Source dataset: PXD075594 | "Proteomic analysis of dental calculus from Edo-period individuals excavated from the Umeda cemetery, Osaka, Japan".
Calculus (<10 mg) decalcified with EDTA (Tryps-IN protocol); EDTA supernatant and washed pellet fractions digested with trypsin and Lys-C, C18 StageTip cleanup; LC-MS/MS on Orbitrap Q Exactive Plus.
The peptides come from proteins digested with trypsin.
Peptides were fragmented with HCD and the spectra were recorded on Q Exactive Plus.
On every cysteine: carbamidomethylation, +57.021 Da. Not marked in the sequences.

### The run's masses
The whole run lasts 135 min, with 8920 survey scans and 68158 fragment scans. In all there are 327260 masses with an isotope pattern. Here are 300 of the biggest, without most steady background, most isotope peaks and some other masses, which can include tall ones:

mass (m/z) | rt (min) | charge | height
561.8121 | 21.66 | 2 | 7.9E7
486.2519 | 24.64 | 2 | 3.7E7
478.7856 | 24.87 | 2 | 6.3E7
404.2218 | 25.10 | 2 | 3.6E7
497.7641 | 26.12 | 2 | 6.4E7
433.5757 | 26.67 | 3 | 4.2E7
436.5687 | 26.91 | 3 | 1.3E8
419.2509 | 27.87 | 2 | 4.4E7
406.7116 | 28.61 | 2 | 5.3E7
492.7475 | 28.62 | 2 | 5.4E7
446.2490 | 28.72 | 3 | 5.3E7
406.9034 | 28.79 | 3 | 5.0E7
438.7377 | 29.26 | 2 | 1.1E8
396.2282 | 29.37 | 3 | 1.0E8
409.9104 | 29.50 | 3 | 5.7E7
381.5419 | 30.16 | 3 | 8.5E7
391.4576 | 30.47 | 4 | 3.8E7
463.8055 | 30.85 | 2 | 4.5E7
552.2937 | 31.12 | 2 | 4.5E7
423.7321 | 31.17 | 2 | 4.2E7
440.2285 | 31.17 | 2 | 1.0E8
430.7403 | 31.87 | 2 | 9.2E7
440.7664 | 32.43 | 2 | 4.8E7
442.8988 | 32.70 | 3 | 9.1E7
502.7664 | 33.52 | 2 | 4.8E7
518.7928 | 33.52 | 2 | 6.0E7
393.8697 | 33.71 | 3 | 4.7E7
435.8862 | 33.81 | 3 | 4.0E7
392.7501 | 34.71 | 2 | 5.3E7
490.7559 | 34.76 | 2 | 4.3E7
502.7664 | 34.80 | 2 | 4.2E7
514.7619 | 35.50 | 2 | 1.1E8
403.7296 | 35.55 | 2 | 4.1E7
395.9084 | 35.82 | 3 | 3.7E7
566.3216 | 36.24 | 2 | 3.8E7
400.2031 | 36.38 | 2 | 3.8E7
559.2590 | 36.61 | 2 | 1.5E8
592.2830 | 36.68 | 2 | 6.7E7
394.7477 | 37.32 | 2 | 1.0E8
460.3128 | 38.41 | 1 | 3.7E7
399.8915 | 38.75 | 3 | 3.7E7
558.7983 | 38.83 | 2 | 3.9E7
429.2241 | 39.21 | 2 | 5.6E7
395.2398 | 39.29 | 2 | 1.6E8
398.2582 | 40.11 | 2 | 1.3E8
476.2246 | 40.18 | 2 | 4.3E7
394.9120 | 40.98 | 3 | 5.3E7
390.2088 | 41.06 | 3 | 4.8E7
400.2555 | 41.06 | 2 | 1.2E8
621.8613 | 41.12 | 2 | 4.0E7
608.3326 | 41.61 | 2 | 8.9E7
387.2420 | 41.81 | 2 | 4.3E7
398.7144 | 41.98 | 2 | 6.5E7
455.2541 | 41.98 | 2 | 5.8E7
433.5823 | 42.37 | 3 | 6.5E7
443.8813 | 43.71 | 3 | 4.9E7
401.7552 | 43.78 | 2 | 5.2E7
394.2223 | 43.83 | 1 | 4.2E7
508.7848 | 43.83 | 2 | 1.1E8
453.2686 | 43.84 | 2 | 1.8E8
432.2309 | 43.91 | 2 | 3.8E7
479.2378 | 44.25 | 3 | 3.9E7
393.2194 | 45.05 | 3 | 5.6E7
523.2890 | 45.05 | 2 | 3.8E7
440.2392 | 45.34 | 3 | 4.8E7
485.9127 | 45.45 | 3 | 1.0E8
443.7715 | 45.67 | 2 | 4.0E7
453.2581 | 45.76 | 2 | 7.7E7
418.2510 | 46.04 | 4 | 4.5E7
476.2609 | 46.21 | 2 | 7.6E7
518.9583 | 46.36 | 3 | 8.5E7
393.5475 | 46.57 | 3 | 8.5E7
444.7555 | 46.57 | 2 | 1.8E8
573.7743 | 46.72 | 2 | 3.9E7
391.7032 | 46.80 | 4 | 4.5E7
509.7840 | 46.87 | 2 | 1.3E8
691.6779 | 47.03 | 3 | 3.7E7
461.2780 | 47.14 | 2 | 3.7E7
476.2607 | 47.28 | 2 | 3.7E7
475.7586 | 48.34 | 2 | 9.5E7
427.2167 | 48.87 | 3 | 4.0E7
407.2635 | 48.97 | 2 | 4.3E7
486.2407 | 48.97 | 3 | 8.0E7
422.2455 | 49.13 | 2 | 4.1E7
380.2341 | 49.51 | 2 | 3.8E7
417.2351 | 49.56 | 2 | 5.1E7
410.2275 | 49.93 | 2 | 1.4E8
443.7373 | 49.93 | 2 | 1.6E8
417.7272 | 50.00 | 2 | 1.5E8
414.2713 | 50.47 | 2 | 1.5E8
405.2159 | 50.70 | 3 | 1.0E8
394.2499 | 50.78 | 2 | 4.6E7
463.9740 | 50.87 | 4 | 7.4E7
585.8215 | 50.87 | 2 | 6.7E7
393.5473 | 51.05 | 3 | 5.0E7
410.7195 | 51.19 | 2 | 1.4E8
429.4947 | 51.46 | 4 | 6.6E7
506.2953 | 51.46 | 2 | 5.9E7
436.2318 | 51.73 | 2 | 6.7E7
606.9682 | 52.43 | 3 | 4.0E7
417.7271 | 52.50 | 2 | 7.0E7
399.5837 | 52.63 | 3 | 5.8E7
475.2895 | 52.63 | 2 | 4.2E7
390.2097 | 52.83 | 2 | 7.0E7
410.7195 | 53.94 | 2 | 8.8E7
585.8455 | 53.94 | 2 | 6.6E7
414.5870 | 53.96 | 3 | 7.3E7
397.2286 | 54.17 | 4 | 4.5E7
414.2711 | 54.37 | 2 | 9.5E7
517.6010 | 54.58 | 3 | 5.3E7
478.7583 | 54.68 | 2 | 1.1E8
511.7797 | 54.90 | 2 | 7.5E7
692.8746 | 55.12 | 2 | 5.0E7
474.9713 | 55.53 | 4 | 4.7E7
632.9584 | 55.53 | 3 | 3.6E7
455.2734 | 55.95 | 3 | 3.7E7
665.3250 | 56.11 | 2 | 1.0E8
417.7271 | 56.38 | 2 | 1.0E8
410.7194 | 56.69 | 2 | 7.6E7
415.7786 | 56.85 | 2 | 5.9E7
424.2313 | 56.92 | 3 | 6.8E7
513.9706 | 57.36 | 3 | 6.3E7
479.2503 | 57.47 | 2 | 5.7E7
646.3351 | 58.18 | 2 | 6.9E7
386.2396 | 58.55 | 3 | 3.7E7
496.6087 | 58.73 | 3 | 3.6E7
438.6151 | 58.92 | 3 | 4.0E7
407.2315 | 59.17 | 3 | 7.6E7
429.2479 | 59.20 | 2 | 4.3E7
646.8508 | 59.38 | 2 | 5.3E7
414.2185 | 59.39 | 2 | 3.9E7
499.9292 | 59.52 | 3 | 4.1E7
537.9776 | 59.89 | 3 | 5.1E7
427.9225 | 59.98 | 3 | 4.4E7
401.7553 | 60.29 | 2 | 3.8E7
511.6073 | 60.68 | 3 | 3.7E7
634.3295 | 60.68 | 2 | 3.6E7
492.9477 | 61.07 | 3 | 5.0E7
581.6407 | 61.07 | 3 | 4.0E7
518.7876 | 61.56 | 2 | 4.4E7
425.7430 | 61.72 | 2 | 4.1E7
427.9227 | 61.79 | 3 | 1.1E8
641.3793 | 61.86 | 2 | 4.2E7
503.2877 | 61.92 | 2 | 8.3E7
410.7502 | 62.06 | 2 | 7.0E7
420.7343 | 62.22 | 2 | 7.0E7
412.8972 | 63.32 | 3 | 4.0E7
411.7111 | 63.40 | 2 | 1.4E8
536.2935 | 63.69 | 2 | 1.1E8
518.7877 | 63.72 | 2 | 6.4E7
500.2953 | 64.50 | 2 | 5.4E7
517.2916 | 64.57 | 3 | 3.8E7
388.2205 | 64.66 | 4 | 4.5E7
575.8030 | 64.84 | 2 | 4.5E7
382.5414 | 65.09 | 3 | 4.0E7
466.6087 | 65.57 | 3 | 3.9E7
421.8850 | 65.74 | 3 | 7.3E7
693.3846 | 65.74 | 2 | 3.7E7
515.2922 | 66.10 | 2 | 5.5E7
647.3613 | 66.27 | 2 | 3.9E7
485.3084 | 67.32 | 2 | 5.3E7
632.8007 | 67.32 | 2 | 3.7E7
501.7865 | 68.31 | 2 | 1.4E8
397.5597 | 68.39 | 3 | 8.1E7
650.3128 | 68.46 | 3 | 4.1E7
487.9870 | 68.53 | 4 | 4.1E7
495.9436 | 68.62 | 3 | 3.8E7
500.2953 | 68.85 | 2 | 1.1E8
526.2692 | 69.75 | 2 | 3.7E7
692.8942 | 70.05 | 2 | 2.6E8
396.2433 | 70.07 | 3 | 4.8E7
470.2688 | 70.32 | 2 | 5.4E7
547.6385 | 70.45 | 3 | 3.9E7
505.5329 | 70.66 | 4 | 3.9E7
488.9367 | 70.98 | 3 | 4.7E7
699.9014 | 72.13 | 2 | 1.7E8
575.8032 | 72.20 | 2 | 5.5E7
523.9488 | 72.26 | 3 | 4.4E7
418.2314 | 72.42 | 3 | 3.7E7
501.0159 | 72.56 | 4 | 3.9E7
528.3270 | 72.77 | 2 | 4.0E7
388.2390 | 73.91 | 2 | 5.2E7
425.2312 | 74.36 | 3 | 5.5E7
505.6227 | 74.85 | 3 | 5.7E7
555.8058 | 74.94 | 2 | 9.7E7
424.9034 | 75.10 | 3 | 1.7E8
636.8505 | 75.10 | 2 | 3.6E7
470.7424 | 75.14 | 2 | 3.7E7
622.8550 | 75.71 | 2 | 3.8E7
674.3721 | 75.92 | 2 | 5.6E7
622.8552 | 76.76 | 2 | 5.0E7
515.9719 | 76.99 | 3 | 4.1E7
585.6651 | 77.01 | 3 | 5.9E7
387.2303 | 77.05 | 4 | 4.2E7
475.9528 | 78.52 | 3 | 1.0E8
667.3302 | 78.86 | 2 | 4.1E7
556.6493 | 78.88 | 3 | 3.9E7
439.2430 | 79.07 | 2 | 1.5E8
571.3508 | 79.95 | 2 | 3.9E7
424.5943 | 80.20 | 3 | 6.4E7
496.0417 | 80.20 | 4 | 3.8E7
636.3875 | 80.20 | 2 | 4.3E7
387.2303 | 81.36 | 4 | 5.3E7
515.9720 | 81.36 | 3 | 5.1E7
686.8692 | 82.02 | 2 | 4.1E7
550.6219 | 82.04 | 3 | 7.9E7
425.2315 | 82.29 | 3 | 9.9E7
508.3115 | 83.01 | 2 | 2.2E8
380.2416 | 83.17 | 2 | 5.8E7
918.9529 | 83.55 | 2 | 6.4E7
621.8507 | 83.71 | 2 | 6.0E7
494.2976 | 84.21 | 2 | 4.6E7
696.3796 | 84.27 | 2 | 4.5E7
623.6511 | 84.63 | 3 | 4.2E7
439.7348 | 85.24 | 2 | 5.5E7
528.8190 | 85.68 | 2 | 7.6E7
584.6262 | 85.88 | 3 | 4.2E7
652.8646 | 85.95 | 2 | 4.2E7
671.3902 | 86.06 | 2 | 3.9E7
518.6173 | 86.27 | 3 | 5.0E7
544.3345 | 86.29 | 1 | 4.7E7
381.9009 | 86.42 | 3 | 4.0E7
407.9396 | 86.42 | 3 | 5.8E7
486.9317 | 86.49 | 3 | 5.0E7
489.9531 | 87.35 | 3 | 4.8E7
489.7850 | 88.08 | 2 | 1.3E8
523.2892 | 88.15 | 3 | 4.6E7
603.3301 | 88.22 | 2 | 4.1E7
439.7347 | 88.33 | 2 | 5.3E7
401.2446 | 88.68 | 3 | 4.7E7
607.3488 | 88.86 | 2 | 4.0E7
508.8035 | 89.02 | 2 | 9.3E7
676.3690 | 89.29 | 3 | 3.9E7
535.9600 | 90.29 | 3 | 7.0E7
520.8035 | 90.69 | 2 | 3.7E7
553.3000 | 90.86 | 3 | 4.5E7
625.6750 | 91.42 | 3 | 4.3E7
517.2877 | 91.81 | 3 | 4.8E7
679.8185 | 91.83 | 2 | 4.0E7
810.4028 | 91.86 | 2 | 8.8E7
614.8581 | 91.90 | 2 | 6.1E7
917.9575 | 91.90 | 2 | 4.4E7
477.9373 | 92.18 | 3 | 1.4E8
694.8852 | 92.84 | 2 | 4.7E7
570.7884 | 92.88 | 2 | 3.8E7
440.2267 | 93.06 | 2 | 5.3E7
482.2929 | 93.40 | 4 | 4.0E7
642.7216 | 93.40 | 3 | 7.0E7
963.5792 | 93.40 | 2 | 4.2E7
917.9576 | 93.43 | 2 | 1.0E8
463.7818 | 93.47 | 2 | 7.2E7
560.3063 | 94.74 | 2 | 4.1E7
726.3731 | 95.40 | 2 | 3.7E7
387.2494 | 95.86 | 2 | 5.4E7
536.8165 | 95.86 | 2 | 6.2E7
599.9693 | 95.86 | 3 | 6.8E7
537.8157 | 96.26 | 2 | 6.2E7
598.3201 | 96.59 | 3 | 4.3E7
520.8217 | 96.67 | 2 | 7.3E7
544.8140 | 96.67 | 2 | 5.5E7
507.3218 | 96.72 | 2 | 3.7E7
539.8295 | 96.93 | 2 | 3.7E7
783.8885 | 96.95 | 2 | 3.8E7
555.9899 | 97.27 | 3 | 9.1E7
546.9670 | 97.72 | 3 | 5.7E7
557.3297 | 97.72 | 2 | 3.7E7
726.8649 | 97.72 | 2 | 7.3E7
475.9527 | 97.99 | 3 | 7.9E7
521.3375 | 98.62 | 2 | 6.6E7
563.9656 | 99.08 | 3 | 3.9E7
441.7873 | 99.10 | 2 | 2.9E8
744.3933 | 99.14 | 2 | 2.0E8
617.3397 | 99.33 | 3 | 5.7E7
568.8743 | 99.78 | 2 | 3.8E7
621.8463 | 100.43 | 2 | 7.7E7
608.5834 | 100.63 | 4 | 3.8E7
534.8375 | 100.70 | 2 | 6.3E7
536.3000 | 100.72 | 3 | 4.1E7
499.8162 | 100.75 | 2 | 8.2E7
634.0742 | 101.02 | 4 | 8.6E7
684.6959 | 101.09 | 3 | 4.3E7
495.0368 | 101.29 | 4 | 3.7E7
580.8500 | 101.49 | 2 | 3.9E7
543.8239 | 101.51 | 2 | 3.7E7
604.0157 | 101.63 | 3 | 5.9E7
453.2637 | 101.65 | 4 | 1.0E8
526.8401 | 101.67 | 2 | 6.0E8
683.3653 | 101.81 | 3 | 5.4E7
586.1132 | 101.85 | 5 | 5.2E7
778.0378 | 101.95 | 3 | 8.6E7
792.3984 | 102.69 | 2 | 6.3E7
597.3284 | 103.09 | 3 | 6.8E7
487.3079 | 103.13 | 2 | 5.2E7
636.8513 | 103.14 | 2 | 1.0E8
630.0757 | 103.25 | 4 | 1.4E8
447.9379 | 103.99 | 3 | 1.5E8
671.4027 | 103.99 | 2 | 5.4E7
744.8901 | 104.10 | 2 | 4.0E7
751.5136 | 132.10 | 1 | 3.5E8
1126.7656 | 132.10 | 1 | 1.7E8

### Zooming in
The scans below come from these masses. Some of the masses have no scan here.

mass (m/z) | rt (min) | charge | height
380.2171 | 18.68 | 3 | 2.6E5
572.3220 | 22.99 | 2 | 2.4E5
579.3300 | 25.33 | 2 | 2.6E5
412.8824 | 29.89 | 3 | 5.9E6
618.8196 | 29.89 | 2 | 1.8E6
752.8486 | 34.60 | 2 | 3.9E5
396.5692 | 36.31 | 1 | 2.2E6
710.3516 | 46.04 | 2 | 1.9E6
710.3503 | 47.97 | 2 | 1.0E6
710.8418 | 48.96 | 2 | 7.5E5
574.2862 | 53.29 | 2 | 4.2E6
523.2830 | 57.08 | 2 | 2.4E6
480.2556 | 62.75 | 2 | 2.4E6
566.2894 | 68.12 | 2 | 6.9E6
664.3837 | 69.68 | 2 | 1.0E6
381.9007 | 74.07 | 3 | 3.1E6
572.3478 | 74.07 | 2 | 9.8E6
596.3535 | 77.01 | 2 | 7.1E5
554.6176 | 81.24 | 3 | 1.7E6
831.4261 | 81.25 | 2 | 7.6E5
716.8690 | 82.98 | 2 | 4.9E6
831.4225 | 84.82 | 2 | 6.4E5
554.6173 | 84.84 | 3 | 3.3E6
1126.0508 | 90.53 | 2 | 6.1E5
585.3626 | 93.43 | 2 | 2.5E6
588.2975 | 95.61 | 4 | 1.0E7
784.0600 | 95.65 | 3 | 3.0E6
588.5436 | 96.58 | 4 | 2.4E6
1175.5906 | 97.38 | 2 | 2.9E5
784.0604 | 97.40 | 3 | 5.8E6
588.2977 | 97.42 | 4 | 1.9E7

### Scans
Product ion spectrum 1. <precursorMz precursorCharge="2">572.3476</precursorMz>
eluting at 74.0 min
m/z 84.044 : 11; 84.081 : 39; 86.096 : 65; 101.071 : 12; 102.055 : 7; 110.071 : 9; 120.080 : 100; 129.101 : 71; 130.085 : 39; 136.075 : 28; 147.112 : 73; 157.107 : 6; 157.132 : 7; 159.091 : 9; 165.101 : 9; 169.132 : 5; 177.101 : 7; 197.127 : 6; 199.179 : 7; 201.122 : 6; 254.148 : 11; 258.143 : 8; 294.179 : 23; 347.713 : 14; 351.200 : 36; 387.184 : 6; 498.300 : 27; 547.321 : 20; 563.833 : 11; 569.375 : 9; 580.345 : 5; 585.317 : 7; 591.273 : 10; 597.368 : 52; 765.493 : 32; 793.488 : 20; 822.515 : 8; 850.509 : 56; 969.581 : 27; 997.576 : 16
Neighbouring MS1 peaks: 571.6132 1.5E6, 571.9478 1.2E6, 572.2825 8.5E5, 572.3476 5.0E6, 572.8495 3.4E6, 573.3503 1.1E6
Fragment annotation: y1 at 147.112, y2 at 294.179, y3 at 351.200, y5 at 547.321, b4 at 498.300, b5 at 597.368, b6(2+) at 347.713, b7 at 793.488, b8 at 850.509, b9 at 997.576, y1-H2O at 129.101, y1-NH3 at 130.085, b5-NH3 at 580.345, a5 at 569.375, a7 at 765.493, a8 at 822.515, a9 at 969.581, parent-NH3(2+) at 563.833, internal-VP-CO at 169.132, internal-VP at 197.127, internal-PVG at 254.148, imm. E-H2O at 84.044, imm. K-NH3 at 84.081, imm. L/I at 86.096, imm. E at 102.055, imm. F at 120.080
Best candidate: RLVEVPVGFK, probability 0.99

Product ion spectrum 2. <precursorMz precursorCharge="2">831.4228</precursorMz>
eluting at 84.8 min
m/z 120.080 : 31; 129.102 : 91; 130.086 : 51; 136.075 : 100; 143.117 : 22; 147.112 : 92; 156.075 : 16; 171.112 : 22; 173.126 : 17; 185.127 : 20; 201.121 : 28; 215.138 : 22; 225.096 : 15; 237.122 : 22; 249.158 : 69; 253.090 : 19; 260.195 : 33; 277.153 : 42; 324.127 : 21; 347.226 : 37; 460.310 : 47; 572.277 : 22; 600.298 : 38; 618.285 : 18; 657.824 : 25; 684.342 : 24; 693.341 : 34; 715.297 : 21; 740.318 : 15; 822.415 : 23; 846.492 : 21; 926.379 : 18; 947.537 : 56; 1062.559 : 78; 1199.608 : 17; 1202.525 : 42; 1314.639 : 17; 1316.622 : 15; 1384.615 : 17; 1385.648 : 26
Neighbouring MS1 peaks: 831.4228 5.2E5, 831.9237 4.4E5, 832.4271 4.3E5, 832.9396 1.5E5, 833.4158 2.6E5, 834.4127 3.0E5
Fragment annotation: y1 at 147.112, y2 at 260.195, y3 at 347.226, y4 at 460.310, y8 at 846.492, y9 at 947.537, y10 at 1062.559, y11 at 1199.608, y12 at 1314.639, y12(2+) at 657.824, y13(2+) at 693.341, b2 at 277.153, b6 at 715.297, b11 at 1202.525, y1-H2O at 129.102, y1-NH3 at 130.086, y13-H2O(2+) at 684.342, b13-H2O at 1384.615, a2 at 249.158, parent-H2O(2+) at 822.415, internal-GL-CO at 143.117, internal-GL at 171.112, internal-IS-CO at 173.126, internal-LA at 185.127, internal-IS at 201.121, internal-DH-CO at 225.096, internal-DH at 253.090, internal-ADH at 324.127, imm. Y at 136.075
Best candidate: YLADHDTTGLDISIK, probability 0.99

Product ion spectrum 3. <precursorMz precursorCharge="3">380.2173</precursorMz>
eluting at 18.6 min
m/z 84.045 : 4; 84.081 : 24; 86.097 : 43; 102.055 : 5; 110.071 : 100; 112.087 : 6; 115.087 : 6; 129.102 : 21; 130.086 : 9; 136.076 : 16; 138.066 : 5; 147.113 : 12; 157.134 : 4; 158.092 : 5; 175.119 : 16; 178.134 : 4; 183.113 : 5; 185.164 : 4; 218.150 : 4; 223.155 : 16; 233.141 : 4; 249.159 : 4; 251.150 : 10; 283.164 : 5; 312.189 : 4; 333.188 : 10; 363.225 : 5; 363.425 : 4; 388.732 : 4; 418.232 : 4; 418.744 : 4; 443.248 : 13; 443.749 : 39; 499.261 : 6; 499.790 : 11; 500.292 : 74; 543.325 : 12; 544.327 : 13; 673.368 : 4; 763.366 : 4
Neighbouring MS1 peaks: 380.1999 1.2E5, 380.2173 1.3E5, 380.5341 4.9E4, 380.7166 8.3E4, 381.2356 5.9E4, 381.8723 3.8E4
Fragment annotation: y1 at 175.119, y3 at 333.188, y5 at 543.325, y8(2+) at 443.248, y9(2+) at 499.790, b2 at 251.150, y1-NH3 at 158.092, b2-H2O at 233.141, a2 at 223.155, imm. E-H2O at 84.045, imm. L/I at 86.097, imm. E at 102.055, imm. H at 110.071, imm. R-NH3 at 112.087, y8(2+)+i at 443.749, y9(2+)+i at 500.292, y5+i at 544.327
Best candidate: HLGREPISAR at M+3, probability 0.98

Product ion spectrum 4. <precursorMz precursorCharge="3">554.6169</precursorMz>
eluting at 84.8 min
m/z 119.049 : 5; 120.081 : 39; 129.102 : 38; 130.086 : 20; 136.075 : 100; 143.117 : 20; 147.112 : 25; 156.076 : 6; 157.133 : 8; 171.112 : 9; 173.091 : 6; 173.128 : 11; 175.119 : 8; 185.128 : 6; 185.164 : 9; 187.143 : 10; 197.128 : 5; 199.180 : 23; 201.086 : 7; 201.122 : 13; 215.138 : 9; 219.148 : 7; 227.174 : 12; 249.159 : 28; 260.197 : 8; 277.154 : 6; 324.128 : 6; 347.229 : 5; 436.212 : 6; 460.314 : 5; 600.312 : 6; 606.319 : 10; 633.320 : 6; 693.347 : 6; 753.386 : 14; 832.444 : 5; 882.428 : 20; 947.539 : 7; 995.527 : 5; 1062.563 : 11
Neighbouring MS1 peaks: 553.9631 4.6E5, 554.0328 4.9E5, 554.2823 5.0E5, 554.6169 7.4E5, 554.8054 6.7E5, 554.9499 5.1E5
Same neutral mass as scan 2, in a different charge state and at about the same time. The peaks in common include scan 2's b2, y1, y2, y3, y4, y9, y10 and y13(2+).
Fragment annotation: y1 at 147.112, y2 at 260.197, y3 at 347.229, y4 at 460.314, y9 at 947.539, y10 at 1062.563, y11(2+) at 600.312, y13(2+) at 693.347, b2 at 277.154, y1-H2O at 129.102, y1-NH3 at 130.086, a2 at 249.159, internal-GL-CO at 143.117, internal-LA-CO at 157.133, internal-GL at 171.112, internal-IS-CO at 173.128, internal-LA at 185.128, internal-IS at 201.122, internal-ADH at 324.128, imm. Y at 136.075
Best candidate: YLADHDTTGLDISIK, probability 0.99

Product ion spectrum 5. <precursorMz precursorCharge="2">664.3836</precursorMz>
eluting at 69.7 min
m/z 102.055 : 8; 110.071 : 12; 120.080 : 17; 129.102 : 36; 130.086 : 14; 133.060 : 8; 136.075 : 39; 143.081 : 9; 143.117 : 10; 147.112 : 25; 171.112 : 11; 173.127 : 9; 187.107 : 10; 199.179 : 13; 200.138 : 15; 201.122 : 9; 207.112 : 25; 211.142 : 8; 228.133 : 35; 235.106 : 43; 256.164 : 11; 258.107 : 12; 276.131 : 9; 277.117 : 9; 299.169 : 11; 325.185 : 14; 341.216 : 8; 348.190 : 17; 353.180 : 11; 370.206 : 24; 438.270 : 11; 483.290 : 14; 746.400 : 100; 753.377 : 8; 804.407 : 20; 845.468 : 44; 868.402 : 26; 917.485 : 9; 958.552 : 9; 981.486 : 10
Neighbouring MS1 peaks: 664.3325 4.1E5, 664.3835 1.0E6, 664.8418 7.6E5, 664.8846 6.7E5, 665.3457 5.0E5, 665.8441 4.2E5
Fragment annotation: y1 at 147.112, y8 at 746.400, y9 at 845.468, y10 at 958.552, b2 at 143.081, b3 at 256.164, b4 at 370.206, b5 at 483.290, y1-H2O at 129.102, y1-NH3 at 130.086, y2-H2O at 200.138, y2-NH3 at 201.122, b4-NH3 at 353.180, internal-ALN at 299.169, internal-LNI at 341.216
Best candidate: AALNIVPTTTGAAK, probability 0.99

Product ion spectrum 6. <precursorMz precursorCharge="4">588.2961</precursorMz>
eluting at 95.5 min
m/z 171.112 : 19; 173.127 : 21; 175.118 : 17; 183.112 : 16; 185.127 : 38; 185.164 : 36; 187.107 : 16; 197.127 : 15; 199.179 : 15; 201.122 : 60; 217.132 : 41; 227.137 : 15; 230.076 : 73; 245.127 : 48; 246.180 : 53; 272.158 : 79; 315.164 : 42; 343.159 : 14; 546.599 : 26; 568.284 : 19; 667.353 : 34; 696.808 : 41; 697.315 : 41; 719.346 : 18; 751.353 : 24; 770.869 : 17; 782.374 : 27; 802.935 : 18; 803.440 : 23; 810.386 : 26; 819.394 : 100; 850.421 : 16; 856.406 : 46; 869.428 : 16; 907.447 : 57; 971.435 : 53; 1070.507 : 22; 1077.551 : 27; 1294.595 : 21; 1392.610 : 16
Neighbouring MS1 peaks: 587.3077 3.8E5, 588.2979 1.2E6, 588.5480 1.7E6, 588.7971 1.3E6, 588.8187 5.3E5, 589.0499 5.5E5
Fragment annotation: y2 at 246.180, y6 at 719.346, y7 at 856.406, y8 at 971.435, y9 at 1070.507, y11 at 1294.595, y13(2+) at 770.869, y14(2+) at 819.394, y14(3+) at 546.599, b3 at 230.076, b4 at 343.159, y14-H2O(2+) at 810.386, a4 at 315.164, internal-ISA at 272.158, internal-PFVSH at 568.284, internal-PFVSHV at 667.353
Best candidate: GGDISAIVPFVSHVDHTEQDVK, probability 0.90
Likely interfering peptide: VGLGVDNIFDK [z=2] - y6 at 751.353, y7 at 850.421, y8 at 907.447, y10 at 1077.551

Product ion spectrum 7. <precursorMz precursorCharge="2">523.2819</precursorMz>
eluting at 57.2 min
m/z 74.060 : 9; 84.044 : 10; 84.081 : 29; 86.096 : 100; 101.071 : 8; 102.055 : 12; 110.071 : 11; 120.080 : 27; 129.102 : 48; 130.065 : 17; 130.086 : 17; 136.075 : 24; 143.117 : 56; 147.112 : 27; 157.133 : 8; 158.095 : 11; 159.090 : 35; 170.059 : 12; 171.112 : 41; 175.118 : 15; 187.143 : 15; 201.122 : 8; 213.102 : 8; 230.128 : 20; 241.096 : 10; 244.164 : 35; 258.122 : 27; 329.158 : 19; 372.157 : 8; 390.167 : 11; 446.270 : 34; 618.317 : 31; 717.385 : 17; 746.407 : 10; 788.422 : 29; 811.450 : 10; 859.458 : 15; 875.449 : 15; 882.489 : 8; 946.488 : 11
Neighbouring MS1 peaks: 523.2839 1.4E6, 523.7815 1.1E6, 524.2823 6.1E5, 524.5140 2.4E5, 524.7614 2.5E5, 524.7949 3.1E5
Fragment annotation: y1 at 147.112, y2 at 244.164, y6 at 746.407, y7 at 875.449, y8 at 946.488, b2 at 171.112, y1-H2O at 129.102, y1-NH3 at 130.086, y7-CH4SO at 811.450, y8-CH4SO at 882.489, a2 at 143.117, internal-ELM[Oxidation]-H2O at 372.157, internal-ELM[Oxidation] at 390.167, imm. E-H2O at 84.044, imm. K-NH3 at 84.081, imm. L/I at 86.096, imm. E at 102.055
Best candidate: VAELM[Oxidation]ELPK, probability 0.85 or other, probability 0.15

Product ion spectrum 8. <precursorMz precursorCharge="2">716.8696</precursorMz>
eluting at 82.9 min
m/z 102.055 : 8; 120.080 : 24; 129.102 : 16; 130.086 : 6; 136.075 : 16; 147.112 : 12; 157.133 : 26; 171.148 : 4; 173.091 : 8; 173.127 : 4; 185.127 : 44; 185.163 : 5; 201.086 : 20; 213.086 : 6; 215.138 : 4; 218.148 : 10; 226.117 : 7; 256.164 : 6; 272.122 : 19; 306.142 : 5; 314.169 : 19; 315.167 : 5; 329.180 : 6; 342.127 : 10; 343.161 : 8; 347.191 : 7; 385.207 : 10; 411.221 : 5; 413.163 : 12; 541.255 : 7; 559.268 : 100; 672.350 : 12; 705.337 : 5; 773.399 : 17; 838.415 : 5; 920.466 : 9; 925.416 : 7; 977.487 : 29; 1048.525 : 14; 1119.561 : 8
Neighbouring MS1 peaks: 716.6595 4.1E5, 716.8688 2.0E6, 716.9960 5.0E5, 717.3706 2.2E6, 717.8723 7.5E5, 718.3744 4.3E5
Fragment annotation: y1 at 147.112, y2 at 218.148, y3 at 347.191, y5 at 559.268, y6 at 672.350, y7 at 773.399, y8 at 920.466, y9 at 977.487, y10 at 1048.525, y11 at 1119.561, b2 at 185.127, b3 at 314.169, b4 at 385.207, y1-H2O at 129.102, y1-NH3 at 130.086, y3-H2O at 329.180, y5-H2O at 541.255, a2 at 157.133, internal-AE-CO at 173.091, internal-AE at 201.086, internal-PD at 213.086, internal-TI at 215.138, internal-AEA at 272.122, internal-GFT at 306.142, internal-PDE at 342.127, internal-AEAA at 343.161, internal-PDEA at 413.163, imm. E at 102.055, imm. F at 120.080
Best candidate: LAEAAGFTIPDEAK, probability 0.99

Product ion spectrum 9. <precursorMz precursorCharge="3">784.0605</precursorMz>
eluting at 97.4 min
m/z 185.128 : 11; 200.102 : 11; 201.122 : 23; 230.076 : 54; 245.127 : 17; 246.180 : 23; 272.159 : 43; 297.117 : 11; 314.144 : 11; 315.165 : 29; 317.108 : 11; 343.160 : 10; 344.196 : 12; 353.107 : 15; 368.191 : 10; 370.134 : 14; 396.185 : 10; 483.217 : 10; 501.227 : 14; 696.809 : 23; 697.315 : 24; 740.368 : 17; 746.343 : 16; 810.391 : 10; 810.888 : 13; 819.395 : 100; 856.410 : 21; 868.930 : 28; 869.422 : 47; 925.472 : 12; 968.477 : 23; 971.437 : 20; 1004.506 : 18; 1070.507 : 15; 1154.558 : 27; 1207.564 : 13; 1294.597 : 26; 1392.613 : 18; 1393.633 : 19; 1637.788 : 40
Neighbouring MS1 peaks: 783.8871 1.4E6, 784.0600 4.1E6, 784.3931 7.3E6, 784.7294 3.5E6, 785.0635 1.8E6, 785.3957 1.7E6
Same neutral mass as scan 6, in a different charge state, but 2 min later. Shared peaks include scan 6's b3, b4, y2, y7, y8, y9, y11 and y14(2+).
Fragment annotation: y2 at 246.180, y7 at 856.410, y8 at 971.437, y9 at 1070.507, y10 at 1207.564, y11 at 1294.597, y14 at 1637.788, y14(2+) at 819.395, y15(2+) at 868.930, y16(2+) at 925.472, y18(2+) at 1004.506, b3 at 230.076, b4 at 343.160, b6 at 501.227, y14-H2O(2+) at 810.391, y14-NH3(2+) at 810.888, b6-H2O at 483.217, a4 at 315.165, internal-AI at 185.128, internal-IS at 201.122, internal-PF at 245.127, internal-ISA at 272.159, internal-VPF at 344.196
Best candidate: GGDISAIVPFVSHVDHTEQDVK, probability 0.99

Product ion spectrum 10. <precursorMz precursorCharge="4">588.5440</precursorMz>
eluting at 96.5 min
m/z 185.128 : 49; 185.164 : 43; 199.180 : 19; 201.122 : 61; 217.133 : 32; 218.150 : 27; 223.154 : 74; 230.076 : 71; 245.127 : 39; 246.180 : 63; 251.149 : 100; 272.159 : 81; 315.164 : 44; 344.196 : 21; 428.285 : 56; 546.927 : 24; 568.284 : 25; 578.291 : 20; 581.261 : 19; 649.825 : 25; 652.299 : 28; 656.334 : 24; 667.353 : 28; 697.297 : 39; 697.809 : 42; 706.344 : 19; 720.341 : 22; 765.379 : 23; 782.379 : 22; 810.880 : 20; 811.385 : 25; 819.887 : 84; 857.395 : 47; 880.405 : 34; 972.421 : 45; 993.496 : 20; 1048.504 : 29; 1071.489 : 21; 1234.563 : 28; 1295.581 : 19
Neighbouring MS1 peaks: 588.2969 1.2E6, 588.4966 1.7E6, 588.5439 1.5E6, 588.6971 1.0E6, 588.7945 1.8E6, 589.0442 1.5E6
Against scan 9, the neutral mass is about 0.99 Da heavier. The peaks in common include scan 9's b3 and y2. Shifted by that mass, divided by the ion's charge: that scan's y7 to 857.395, y8 to 972.421, y9 to 1071.489, y11 to 1295.581, y14(2+) to 819.887.
Fragment annotation: y2 at 246.180, y6 at 720.341, y7 at 857.395, y8 at 972.421, y9 at 1071.489, y11 at 1295.581, y14(2+) at 819.887, y14(3+) at 546.927, y21(3+) at 765.379, b3 at 230.076, b17(3+) at 578.291, y14-H2O(2+) at 810.880, internal-ISA at 272.159, internal-VPF at 344.196, internal-PFVSH at 568.284, internal-PFVSHV at 667.353, y14-H2O(2+)+i at 811.385
Best candidate: GGDISAIVPFVSHVDHTEQ[Deamidated]DVK, probability 0.85 or other, probability 0.15

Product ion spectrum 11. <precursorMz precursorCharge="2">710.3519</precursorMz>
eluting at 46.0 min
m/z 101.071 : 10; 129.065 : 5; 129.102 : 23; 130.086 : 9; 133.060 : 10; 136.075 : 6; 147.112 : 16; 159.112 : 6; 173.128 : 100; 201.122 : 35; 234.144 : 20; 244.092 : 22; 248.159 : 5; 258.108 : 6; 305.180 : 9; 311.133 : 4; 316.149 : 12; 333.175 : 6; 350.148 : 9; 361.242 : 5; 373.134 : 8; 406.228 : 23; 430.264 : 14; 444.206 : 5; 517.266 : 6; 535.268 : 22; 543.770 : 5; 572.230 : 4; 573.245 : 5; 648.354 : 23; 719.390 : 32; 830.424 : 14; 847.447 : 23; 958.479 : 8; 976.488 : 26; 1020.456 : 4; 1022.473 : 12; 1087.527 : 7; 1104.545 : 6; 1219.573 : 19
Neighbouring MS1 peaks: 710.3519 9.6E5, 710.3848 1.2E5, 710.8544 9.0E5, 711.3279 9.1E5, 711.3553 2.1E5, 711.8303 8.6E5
Fragment annotation: y1 at 147.112, y2 at 234.144, y3 at 305.180, y4 at 406.228, y5 at 535.268, y6 at 648.354, y7 at 719.390, y8 at 847.447, y9 at 976.488, y10 at 1104.545, y11 at 1219.573, b2 at 201.122, b3 at 316.149, b4 at 444.206, b5 at 573.245, y1-H2O at 129.102, y1-NH3 at 130.086, y8-NH3 at 830.424, y9-H2O at 958.479, y10-NH3 at 1087.527, y10-H2O(2+) at 543.770, a2 at 173.128, internal-DQ at 244.092, internal-QE at 258.108, internal-DQE at 373.134, imm. Q at 101.071
Best candidate: SLDQEQALETASK, probability 0.99

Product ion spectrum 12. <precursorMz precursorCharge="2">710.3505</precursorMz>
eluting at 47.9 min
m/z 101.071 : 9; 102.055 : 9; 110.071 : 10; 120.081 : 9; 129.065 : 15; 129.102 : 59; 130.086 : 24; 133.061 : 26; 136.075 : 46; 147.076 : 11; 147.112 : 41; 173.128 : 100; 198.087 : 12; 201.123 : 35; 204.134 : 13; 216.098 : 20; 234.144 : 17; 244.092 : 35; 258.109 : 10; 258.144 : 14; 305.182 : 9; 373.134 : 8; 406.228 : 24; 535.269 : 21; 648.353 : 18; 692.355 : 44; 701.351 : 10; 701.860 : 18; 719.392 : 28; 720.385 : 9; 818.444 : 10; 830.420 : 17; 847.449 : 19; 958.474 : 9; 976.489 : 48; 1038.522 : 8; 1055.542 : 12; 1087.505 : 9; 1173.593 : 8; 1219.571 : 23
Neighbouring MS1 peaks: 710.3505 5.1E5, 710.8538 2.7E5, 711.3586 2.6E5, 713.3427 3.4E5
Same precursor as scan 11, but 2 min later. The peaks in common include that scan's y3, y4, y5, y6, y7, y8, y9 and y11.
Fragment annotation: y1 at 147.112, y2 at 234.144, y3 at 305.182, y4 at 406.228, y5 at 535.269, y6 at 648.353, y7 at 719.392, y8 at 847.449, y9 at 976.489, y11 at 1219.571, b2 at 201.123, y1-H2O at 129.102, y1-NH3 at 130.086, y8-NH3 at 830.420, y9-H2O at 958.474, a2 at 173.128, parent-H2O(2+) at 701.351, internal-DQ-CO at 216.098, internal-DQ at 244.092, internal-QE at 258.109, internal-DQE at 373.134, imm. Q at 101.071, imm. E at 102.055
Best candidate: SLDQEQALETASK, probability 0.99

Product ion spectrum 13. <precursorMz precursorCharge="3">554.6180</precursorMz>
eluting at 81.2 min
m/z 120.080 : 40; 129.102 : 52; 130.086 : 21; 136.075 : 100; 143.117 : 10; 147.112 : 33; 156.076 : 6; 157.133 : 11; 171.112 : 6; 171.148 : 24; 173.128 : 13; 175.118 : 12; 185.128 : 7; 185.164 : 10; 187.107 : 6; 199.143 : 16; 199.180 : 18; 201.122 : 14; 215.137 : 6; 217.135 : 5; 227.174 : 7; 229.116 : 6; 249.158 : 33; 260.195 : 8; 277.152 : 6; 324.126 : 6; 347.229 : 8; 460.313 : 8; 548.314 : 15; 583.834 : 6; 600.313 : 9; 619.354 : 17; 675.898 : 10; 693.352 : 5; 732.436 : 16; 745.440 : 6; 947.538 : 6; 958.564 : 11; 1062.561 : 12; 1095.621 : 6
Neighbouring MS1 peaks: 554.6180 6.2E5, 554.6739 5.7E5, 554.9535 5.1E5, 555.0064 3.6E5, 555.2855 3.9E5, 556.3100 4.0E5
Same neutral mass as scan 2, in a different charge state, but 4 min earlier. Recurring here: scan 2's b2, y1, y2, y3, y4, y9, y10 and y13(2+).
Fragment annotation: y1 at 147.112, y2 at 260.195, y3 at 347.229, y4 at 460.313, y7 at 745.440, y9 at 947.538, y10 at 1062.561, y11(2+) at 600.313, y13(2+) at 693.352, b2 at 277.152, y1-H2O at 129.102, y1-NH3 at 130.086, a2 at 249.158, internal-GL-CO at 143.117, internal-LA-CO at 157.133, internal-GL at 171.112, internal-IS-CO at 173.128, internal-LA at 185.128, internal-IS at 201.122, internal-LD at 229.116, internal-ADH at 324.126, imm. Y at 136.075
Best candidate: YLADHDTTGLDISIK, probability 0.99

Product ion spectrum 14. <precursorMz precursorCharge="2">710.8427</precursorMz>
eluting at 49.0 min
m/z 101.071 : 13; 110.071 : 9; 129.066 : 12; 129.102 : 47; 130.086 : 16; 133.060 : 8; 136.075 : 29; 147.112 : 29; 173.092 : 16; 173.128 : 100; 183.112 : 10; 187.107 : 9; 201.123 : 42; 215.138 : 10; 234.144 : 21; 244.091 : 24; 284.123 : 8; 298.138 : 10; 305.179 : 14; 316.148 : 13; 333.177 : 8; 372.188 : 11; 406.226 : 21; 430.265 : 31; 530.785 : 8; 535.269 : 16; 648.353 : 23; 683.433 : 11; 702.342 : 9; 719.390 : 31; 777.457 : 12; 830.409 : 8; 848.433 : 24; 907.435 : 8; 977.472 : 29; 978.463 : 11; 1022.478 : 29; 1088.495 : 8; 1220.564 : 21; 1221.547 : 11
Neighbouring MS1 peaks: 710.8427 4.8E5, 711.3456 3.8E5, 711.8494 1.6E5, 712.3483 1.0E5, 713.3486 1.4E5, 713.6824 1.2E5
Compared with scan 11, this peptide measures about 0.98 Da heavier. Shared peaks include that scan's b3, y1, y2, y3, y4, y5, y6 and y7. Shifted by that mass: scan 11's y8 to 848.433, y9 to 977.472, y11 to 1220.564.
Fragment annotation: y1 at 147.112, y2 at 234.144, y3 at 305.179, y4 at 406.226, y5 at 535.269, y6 at 648.353, y7 at 719.390, y8 at 848.433, y9 at 977.472, y11 at 1220.564, b2 at 201.123, b3 at 316.148, y1-H2O at 129.102, y1-NH3 at 130.086, y10-NH3 at 1088.495, b2-H2O at 183.112, b3-H2O at 298.138, a2 at 173.128, internal-TA at 173.092, internal-DQ at 244.091, imm. Q at 101.071
Best candidate: SLDQEQ[Deamidated]ALETASK, probability 0.99

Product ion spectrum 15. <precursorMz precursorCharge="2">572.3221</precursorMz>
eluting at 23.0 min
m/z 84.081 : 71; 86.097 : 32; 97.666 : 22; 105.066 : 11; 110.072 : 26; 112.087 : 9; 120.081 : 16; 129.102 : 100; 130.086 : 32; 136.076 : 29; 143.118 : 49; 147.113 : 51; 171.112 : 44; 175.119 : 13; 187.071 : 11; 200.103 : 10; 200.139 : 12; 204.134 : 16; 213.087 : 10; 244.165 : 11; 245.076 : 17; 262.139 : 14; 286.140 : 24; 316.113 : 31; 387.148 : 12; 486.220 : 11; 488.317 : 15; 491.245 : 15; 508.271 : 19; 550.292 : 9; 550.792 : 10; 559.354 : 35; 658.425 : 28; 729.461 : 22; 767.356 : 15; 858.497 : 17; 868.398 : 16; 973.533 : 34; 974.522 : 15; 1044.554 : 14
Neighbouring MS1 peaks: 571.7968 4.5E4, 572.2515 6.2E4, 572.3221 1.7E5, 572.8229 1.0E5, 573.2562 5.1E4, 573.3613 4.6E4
Fragment annotation: y1 at 147.113, y5 at 488.317, y6 at 559.354, y7 at 658.425, y8 at 729.461, y9 at 858.497, y10 at 973.533, y11 at 1044.554, b2 at 171.112, b3 at 286.140, b5 at 486.220, y1-H2O at 129.102, y1-NH3 at 130.086, a2 at 143.118, internal-ADE at 316.113, internal-ADEA at 387.148, imm. K-NH3 at 84.081
Best candidate: VADEAVAAAAKK, probability 0.99

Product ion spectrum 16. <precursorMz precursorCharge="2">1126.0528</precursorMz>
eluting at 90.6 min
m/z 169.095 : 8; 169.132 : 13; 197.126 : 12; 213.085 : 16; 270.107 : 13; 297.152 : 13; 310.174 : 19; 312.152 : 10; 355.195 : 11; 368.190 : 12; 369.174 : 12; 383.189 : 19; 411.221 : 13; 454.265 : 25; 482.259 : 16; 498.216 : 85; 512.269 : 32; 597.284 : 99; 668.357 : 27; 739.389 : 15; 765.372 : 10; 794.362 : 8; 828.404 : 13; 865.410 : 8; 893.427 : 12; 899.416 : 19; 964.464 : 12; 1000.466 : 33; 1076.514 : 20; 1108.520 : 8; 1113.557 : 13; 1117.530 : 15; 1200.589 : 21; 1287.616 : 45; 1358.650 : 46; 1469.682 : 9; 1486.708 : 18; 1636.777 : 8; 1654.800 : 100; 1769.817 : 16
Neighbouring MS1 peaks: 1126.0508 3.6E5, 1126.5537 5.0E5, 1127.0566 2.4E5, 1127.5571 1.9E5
Fragment annotation: y2 at 310.174, y3 at 411.221, y4 at 512.269, y6 at 668.357, y7 at 739.389, y8 at 899.416, y9 at 1000.466, y10 at 1113.557, y11 at 1200.589, y12 at 1287.616, y13 at 1358.650, y14 at 1486.708, y16 at 1654.800, y17 at 1769.817, y21(2+) at 1076.514, b2 at 197.126, b3 at 312.152, b4 at 369.174, b5 at 482.259, b6 at 597.284, b8 at 765.372, b9 at 893.427, b10 at 964.464, y14-NH3 at 1469.682, y16-H2O at 1636.777, a2 at 169.132, a5 at 454.265, parent-NH3(2+) at 1117.530, internal-PA at 169.095, internal-PD at 213.085, internal-PDG at 270.107, internal-PAQ at 297.152, internal-PAQA at 368.190, internal-PDGL at 383.189, internal-PDGLD at 498.216
Best candidate: VPDGLDPAQASSITCAGVTTYK, probability 0.99

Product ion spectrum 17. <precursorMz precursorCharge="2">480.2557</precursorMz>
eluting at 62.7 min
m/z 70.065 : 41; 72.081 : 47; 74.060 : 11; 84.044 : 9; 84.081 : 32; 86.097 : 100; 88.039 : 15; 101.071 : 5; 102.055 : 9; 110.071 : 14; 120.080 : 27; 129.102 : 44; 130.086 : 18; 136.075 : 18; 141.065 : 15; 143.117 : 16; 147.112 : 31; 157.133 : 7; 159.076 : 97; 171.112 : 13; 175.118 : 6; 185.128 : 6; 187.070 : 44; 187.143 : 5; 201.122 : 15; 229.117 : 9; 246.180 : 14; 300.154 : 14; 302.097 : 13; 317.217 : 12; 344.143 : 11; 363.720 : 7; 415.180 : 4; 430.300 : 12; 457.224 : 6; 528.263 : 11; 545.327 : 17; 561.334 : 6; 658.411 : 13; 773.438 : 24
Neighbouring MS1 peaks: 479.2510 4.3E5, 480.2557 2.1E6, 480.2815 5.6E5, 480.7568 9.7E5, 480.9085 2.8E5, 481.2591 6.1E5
Fragment annotation: y1 at 147.112, y2 at 246.180, y3 at 317.217, y4 at 430.300, y5 at 545.327, y6 at 658.411, y7 at 773.438, b2 at 187.070, b3 at 302.097, b4 at 415.180, y1-H2O at 129.102, y1-NH3 at 130.086, a1 at 88.039, a2 at 159.076, internal-AV-CO at 143.117, internal-LA-CO at 157.133, internal-AV at 171.112, internal-LA at 185.128, internal-DL-CO at 201.122, internal-DL at 229.117, internal-ADL at 300.154, internal-DLD at 344.143, internal-DLDL at 457.224, imm. V at 72.081, imm. K-NH3 at 84.081, imm. L/I at 86.097
Best candidate: DADLDLAVK, probability 0.99

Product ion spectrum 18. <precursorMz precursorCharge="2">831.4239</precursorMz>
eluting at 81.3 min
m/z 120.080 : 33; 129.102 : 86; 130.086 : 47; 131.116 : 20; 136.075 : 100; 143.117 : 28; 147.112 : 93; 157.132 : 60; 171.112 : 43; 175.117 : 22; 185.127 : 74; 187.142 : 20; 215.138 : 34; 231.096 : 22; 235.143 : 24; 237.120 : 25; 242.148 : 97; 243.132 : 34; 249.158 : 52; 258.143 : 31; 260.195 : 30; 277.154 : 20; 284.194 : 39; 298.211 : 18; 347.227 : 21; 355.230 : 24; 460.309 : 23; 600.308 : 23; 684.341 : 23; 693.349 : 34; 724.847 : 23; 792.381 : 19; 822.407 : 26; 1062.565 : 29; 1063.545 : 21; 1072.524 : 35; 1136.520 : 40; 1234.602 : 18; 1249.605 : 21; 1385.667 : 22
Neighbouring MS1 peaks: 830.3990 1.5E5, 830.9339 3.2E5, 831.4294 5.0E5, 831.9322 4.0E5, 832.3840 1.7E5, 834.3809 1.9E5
Same neutral mass as scan 13, at another charge and at about the same time. The peaks in common include scan 13's b2, y1, y2, y3, y4, y10, y11(2+) and y13(2+).
Fragment annotation: y1 at 147.112, y2 at 260.195, y3 at 347.227, y4 at 460.309, y10 at 1062.565, y11(2+) at 600.308, y13 at 1385.667, y13(2+) at 693.349, b2 at 277.154, y1-H2O at 129.102, y1-NH3 at 130.086, y13-H2O(2+) at 684.341, a2 at 249.158, parent-H2O(2+) at 822.407, imm. Y at 136.075
Best candidate: YLADHDTTGLDISIK, probability 0.99

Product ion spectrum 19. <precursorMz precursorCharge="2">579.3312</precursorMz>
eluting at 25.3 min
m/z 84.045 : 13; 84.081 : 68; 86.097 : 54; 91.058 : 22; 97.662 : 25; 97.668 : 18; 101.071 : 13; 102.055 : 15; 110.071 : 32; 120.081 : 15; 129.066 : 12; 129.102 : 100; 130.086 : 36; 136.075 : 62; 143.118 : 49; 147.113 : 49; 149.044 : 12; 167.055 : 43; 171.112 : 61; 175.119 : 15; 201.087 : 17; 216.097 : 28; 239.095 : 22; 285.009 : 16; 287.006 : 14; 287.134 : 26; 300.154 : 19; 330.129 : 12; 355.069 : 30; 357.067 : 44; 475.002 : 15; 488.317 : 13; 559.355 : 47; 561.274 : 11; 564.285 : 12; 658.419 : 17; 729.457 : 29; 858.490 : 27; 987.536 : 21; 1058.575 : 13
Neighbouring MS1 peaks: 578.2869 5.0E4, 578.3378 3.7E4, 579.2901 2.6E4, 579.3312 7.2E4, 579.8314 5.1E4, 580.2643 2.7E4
Fragment annotation: no ion series assigned
Best candidate: no peptide assigned

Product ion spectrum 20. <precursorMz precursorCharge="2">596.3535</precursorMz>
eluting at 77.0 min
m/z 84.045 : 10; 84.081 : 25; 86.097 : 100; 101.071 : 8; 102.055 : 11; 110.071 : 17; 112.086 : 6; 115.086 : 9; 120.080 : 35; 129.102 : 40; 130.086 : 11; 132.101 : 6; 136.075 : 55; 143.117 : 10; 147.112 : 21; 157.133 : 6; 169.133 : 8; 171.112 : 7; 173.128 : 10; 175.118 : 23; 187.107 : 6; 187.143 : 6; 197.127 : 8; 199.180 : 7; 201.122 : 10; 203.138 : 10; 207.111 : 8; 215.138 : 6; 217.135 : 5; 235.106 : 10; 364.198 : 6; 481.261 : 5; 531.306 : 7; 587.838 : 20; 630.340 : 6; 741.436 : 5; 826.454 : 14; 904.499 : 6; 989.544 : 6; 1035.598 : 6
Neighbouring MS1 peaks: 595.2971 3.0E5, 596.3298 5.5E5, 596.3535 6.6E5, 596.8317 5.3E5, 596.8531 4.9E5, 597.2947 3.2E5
Fragment annotation: y1 at 175.118, y8 at 1035.598, b4 at 531.306, b6 at 741.436, b7 at 904.499, parent-NH3(2+) at 587.838, imm. L/I at 86.097, imm. R-NH3 at 112.086, imm. F at 120.080, imm. Y at 136.075
Best candidate: RFINPIYIR, probability 0.95

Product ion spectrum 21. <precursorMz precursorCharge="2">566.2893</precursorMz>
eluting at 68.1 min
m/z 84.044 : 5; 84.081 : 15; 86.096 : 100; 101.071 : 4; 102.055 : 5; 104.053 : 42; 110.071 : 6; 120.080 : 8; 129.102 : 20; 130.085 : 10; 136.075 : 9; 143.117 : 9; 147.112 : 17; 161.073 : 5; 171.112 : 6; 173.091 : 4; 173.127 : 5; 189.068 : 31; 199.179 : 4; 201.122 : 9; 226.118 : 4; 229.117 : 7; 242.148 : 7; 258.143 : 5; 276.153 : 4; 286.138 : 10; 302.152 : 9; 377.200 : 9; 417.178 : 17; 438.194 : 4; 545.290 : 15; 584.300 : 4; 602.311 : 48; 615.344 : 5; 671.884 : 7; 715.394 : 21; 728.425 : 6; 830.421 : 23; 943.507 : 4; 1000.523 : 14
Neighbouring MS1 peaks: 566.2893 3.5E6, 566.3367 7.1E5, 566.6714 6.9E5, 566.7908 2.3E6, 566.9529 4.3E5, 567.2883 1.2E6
Fragment annotation: y1 at 147.112, y2 at 276.153, y3 at 377.200, y5 at 545.290, y6 at 602.311, y7 at 715.394, y8 at 830.421, y9 at 943.507, y10 at 1000.523, b2 at 189.068, b3 at 302.152, b4 at 417.178, y1-H2O at 129.102, y1-NH3 at 130.085, y2-H2O at 258.143, y6-H2O at 584.300, a2 at 161.073, internal-GL-CO at 143.117, internal-GL at 171.112, internal-AT at 173.091, internal-LD-CO at 201.122, internal-GPA at 226.118, internal-LD at 229.117, internal-GLD at 286.138, imm. E-H2O at 84.044, imm. K-NH3 at 84.081, imm. L/I at 86.096, imm. E at 102.055, imm. M at 104.053
Best candidate: MGLDIGPATEK, probability 0.99

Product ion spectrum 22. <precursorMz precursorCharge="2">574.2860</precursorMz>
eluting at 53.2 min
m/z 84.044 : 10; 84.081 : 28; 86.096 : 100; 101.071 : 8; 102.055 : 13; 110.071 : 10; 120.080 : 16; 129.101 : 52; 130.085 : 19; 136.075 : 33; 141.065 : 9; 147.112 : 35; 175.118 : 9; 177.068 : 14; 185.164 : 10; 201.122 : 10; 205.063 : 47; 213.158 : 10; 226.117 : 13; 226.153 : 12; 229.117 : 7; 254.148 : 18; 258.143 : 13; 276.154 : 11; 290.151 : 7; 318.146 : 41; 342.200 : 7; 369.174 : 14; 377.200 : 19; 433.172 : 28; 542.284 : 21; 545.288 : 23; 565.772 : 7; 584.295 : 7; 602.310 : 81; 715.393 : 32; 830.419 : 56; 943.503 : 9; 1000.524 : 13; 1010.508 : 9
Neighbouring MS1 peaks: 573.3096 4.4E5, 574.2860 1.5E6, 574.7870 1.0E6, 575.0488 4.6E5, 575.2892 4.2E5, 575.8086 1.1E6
Relative to scan 21, this peptide measures about 15.99 Da heavier. Shared peaks include scan 21's y2, y3, y5, y6, y7, y8, y9 and y10. Moved by the same mass: scan 21's b2 to 205.063, b3 to 318.146, b4 to 433.172.
Fragment annotation: y1 at 147.112, y2 at 276.154, y3 at 377.200, y5 at 545.288, y6 at 602.310, y7 at 715.393, y8 at 830.419, y9 at 943.503, y10 at 1000.524, b2 at 205.063, b3 at 318.146, b4 at 433.172, y1-H2O at 129.101, y1-NH3 at 130.085, y2-H2O at 258.143, y6-H2O at 584.295, b2-CH4SO at 141.065, b3-CH4SO at 254.148, b4-CH4SO at 369.174, a2 at 177.068, a3 at 290.151, parent-CH4SO(2+) at 542.284, parent-NH3(2+) at 565.772, internal-LD-CO at 201.122, internal-GPA at 226.117, internal-LD at 229.117, internal-LDI at 342.200, imm. E-H2O at 84.044, imm. K-NH3 at 84.081, imm. L/I at 86.096, imm. E at 102.055
Best candidate: M[Oxidation]GLDIGPATEK, probability 0.99

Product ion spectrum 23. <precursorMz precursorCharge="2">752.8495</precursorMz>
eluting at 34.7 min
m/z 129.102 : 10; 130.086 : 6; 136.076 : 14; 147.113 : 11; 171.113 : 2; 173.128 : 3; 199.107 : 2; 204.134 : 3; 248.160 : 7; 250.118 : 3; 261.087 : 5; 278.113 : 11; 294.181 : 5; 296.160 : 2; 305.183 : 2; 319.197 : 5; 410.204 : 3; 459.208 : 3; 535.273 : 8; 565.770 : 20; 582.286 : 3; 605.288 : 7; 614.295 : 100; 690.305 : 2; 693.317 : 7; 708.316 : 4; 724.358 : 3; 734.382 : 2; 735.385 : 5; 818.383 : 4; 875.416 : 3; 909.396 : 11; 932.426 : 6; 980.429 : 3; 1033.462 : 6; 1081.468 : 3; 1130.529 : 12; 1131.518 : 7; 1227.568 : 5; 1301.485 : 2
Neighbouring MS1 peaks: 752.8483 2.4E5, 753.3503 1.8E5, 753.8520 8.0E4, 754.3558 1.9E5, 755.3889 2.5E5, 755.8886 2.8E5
Fragment annotation: y1 at 147.113, y2 at 248.160, y3 at 319.197, y5 at 535.273, y8 at 818.383, y9 at 875.416, y10 at 932.426, y12 at 1130.529, y12(2+) at 565.770, y13 at 1227.568, y13(2+) at 614.295, b2 at 278.113, y1-H2O at 129.102, y1-NH3 at 130.086, y13-H2O(2+) at 605.288, b2-NH3 at 261.087, a2 at 250.118, internal-PT-CO at 171.113, internal-PT at 199.107, internal-PPT at 296.160, internal-NPPT at 410.204, imm. Y at 136.076
Best candidate: YNPPTGGPADTDATK, probability 0.99

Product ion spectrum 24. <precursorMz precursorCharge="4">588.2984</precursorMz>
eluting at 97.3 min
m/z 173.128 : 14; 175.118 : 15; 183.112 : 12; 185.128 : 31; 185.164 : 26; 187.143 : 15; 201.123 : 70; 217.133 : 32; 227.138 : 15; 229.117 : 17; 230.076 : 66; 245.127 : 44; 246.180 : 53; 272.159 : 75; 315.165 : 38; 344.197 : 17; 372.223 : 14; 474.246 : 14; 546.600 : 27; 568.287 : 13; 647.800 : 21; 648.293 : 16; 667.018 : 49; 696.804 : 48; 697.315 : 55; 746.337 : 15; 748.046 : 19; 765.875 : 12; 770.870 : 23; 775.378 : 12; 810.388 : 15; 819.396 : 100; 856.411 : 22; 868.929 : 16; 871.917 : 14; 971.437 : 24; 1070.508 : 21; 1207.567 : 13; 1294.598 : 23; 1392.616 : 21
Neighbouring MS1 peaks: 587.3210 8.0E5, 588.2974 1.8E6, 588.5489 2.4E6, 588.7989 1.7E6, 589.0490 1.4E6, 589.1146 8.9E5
Same neutral mass as scan 9, in a different charge state and at about the same time. Recurring here: scan 9's y2, y7, y8, y9, y10, y11, y14(2+) and y15(2+).
Fragment annotation: y2 at 246.180, y7 at 856.411, y8 at 971.437, y9 at 1070.508, y10 at 1207.567, y11 at 1294.598, y11(2+) at 647.800, y13(2+) at 770.870, y14(2+) at 819.396, y14(3+) at 546.600, y15(2+) at 868.929, b3 at 230.076, y14-H2O(2+) at 810.388, internal-ISA at 272.159, internal-VPF at 344.197, internal-PFVSH at 568.287
Best candidate: GGDISAIVPFVSHVDHTEQDVK, probability 0.90

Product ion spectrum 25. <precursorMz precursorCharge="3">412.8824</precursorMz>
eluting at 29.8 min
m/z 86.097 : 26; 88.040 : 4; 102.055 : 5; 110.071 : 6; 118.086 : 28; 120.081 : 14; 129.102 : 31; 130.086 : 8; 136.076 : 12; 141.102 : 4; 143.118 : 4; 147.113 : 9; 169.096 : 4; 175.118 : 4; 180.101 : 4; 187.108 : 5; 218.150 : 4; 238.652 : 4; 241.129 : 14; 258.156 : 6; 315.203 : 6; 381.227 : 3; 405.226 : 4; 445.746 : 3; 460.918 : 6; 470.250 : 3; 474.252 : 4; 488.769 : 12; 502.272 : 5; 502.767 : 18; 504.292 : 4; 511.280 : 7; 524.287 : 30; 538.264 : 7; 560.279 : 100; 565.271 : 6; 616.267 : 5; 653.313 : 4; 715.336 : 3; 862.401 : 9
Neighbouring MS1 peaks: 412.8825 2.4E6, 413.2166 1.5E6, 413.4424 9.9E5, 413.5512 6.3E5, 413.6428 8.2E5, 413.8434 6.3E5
Fragment annotation: y1 at 118.086, b2 at 258.156, b3 at 405.226, b4 at 504.292, b6(2+) at 381.227, b7(2+) at 445.746, b8(2+) at 474.252, b9(2+) at 502.767, b10(2+) at 560.279, y7-H2O at 715.336, b2-NH3 at 241.129, imm. D at 88.040, imm. E at 102.055, imm. F at 120.081
Best candidate: TRFVTREGGDV, probability 0.99

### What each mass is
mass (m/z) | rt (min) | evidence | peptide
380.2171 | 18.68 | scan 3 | HLGREPISAR at M+3
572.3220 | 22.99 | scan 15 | VADEAVAAAAKK
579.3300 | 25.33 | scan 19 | unassigned
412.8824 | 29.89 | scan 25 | TRFVTREGGDV
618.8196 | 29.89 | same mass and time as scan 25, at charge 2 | TRFVTREGGDV
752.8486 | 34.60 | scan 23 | YNPPTGGPADTDATK
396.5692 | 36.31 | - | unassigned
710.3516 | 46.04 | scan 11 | SLDQEQALETASK
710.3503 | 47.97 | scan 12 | SLDQEQALETASK
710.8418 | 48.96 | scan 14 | SLDQEQ[Deamidated]ALETASK
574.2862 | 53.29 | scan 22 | M[Oxidation]GLDIGPATEK
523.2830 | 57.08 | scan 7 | VAELM[Oxidation]ELPK
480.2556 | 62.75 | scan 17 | DADLDLAVK
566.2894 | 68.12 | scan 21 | MGLDIGPATEK
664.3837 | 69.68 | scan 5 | AALNIVPTTTGAAK
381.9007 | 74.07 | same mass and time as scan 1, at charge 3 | RLVEVPVGFK
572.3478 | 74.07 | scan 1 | RLVEVPVGFK
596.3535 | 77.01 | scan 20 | RFINPIYIR
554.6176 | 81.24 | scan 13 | YLADHDTTGLDISIK
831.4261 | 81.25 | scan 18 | YLADHDTTGLDISIK
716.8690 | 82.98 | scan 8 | LAEAAGFTIPDEAK
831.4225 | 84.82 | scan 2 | YLADHDTTGLDISIK
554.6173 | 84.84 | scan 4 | YLADHDTTGLDISIK
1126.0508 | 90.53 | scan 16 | VPDGLDPAQASSITCAGVTTYK
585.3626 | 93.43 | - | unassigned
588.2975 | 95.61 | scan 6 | GGDISAIVPFVSHVDHTEQDVK
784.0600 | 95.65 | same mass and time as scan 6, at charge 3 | GGDISAIVPFVSHVDHTEQDVK
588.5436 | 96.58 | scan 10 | GGDISAIVPFVSHVDHTEQ[Deamidated]DVK
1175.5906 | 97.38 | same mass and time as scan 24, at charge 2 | GGDISAIVPFVSHVDHTEQDVK
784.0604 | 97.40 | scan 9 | GGDISAIVPFVSHVDHTEQDVK
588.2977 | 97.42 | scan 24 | GGDISAIVPFVSHVDHTEQDVK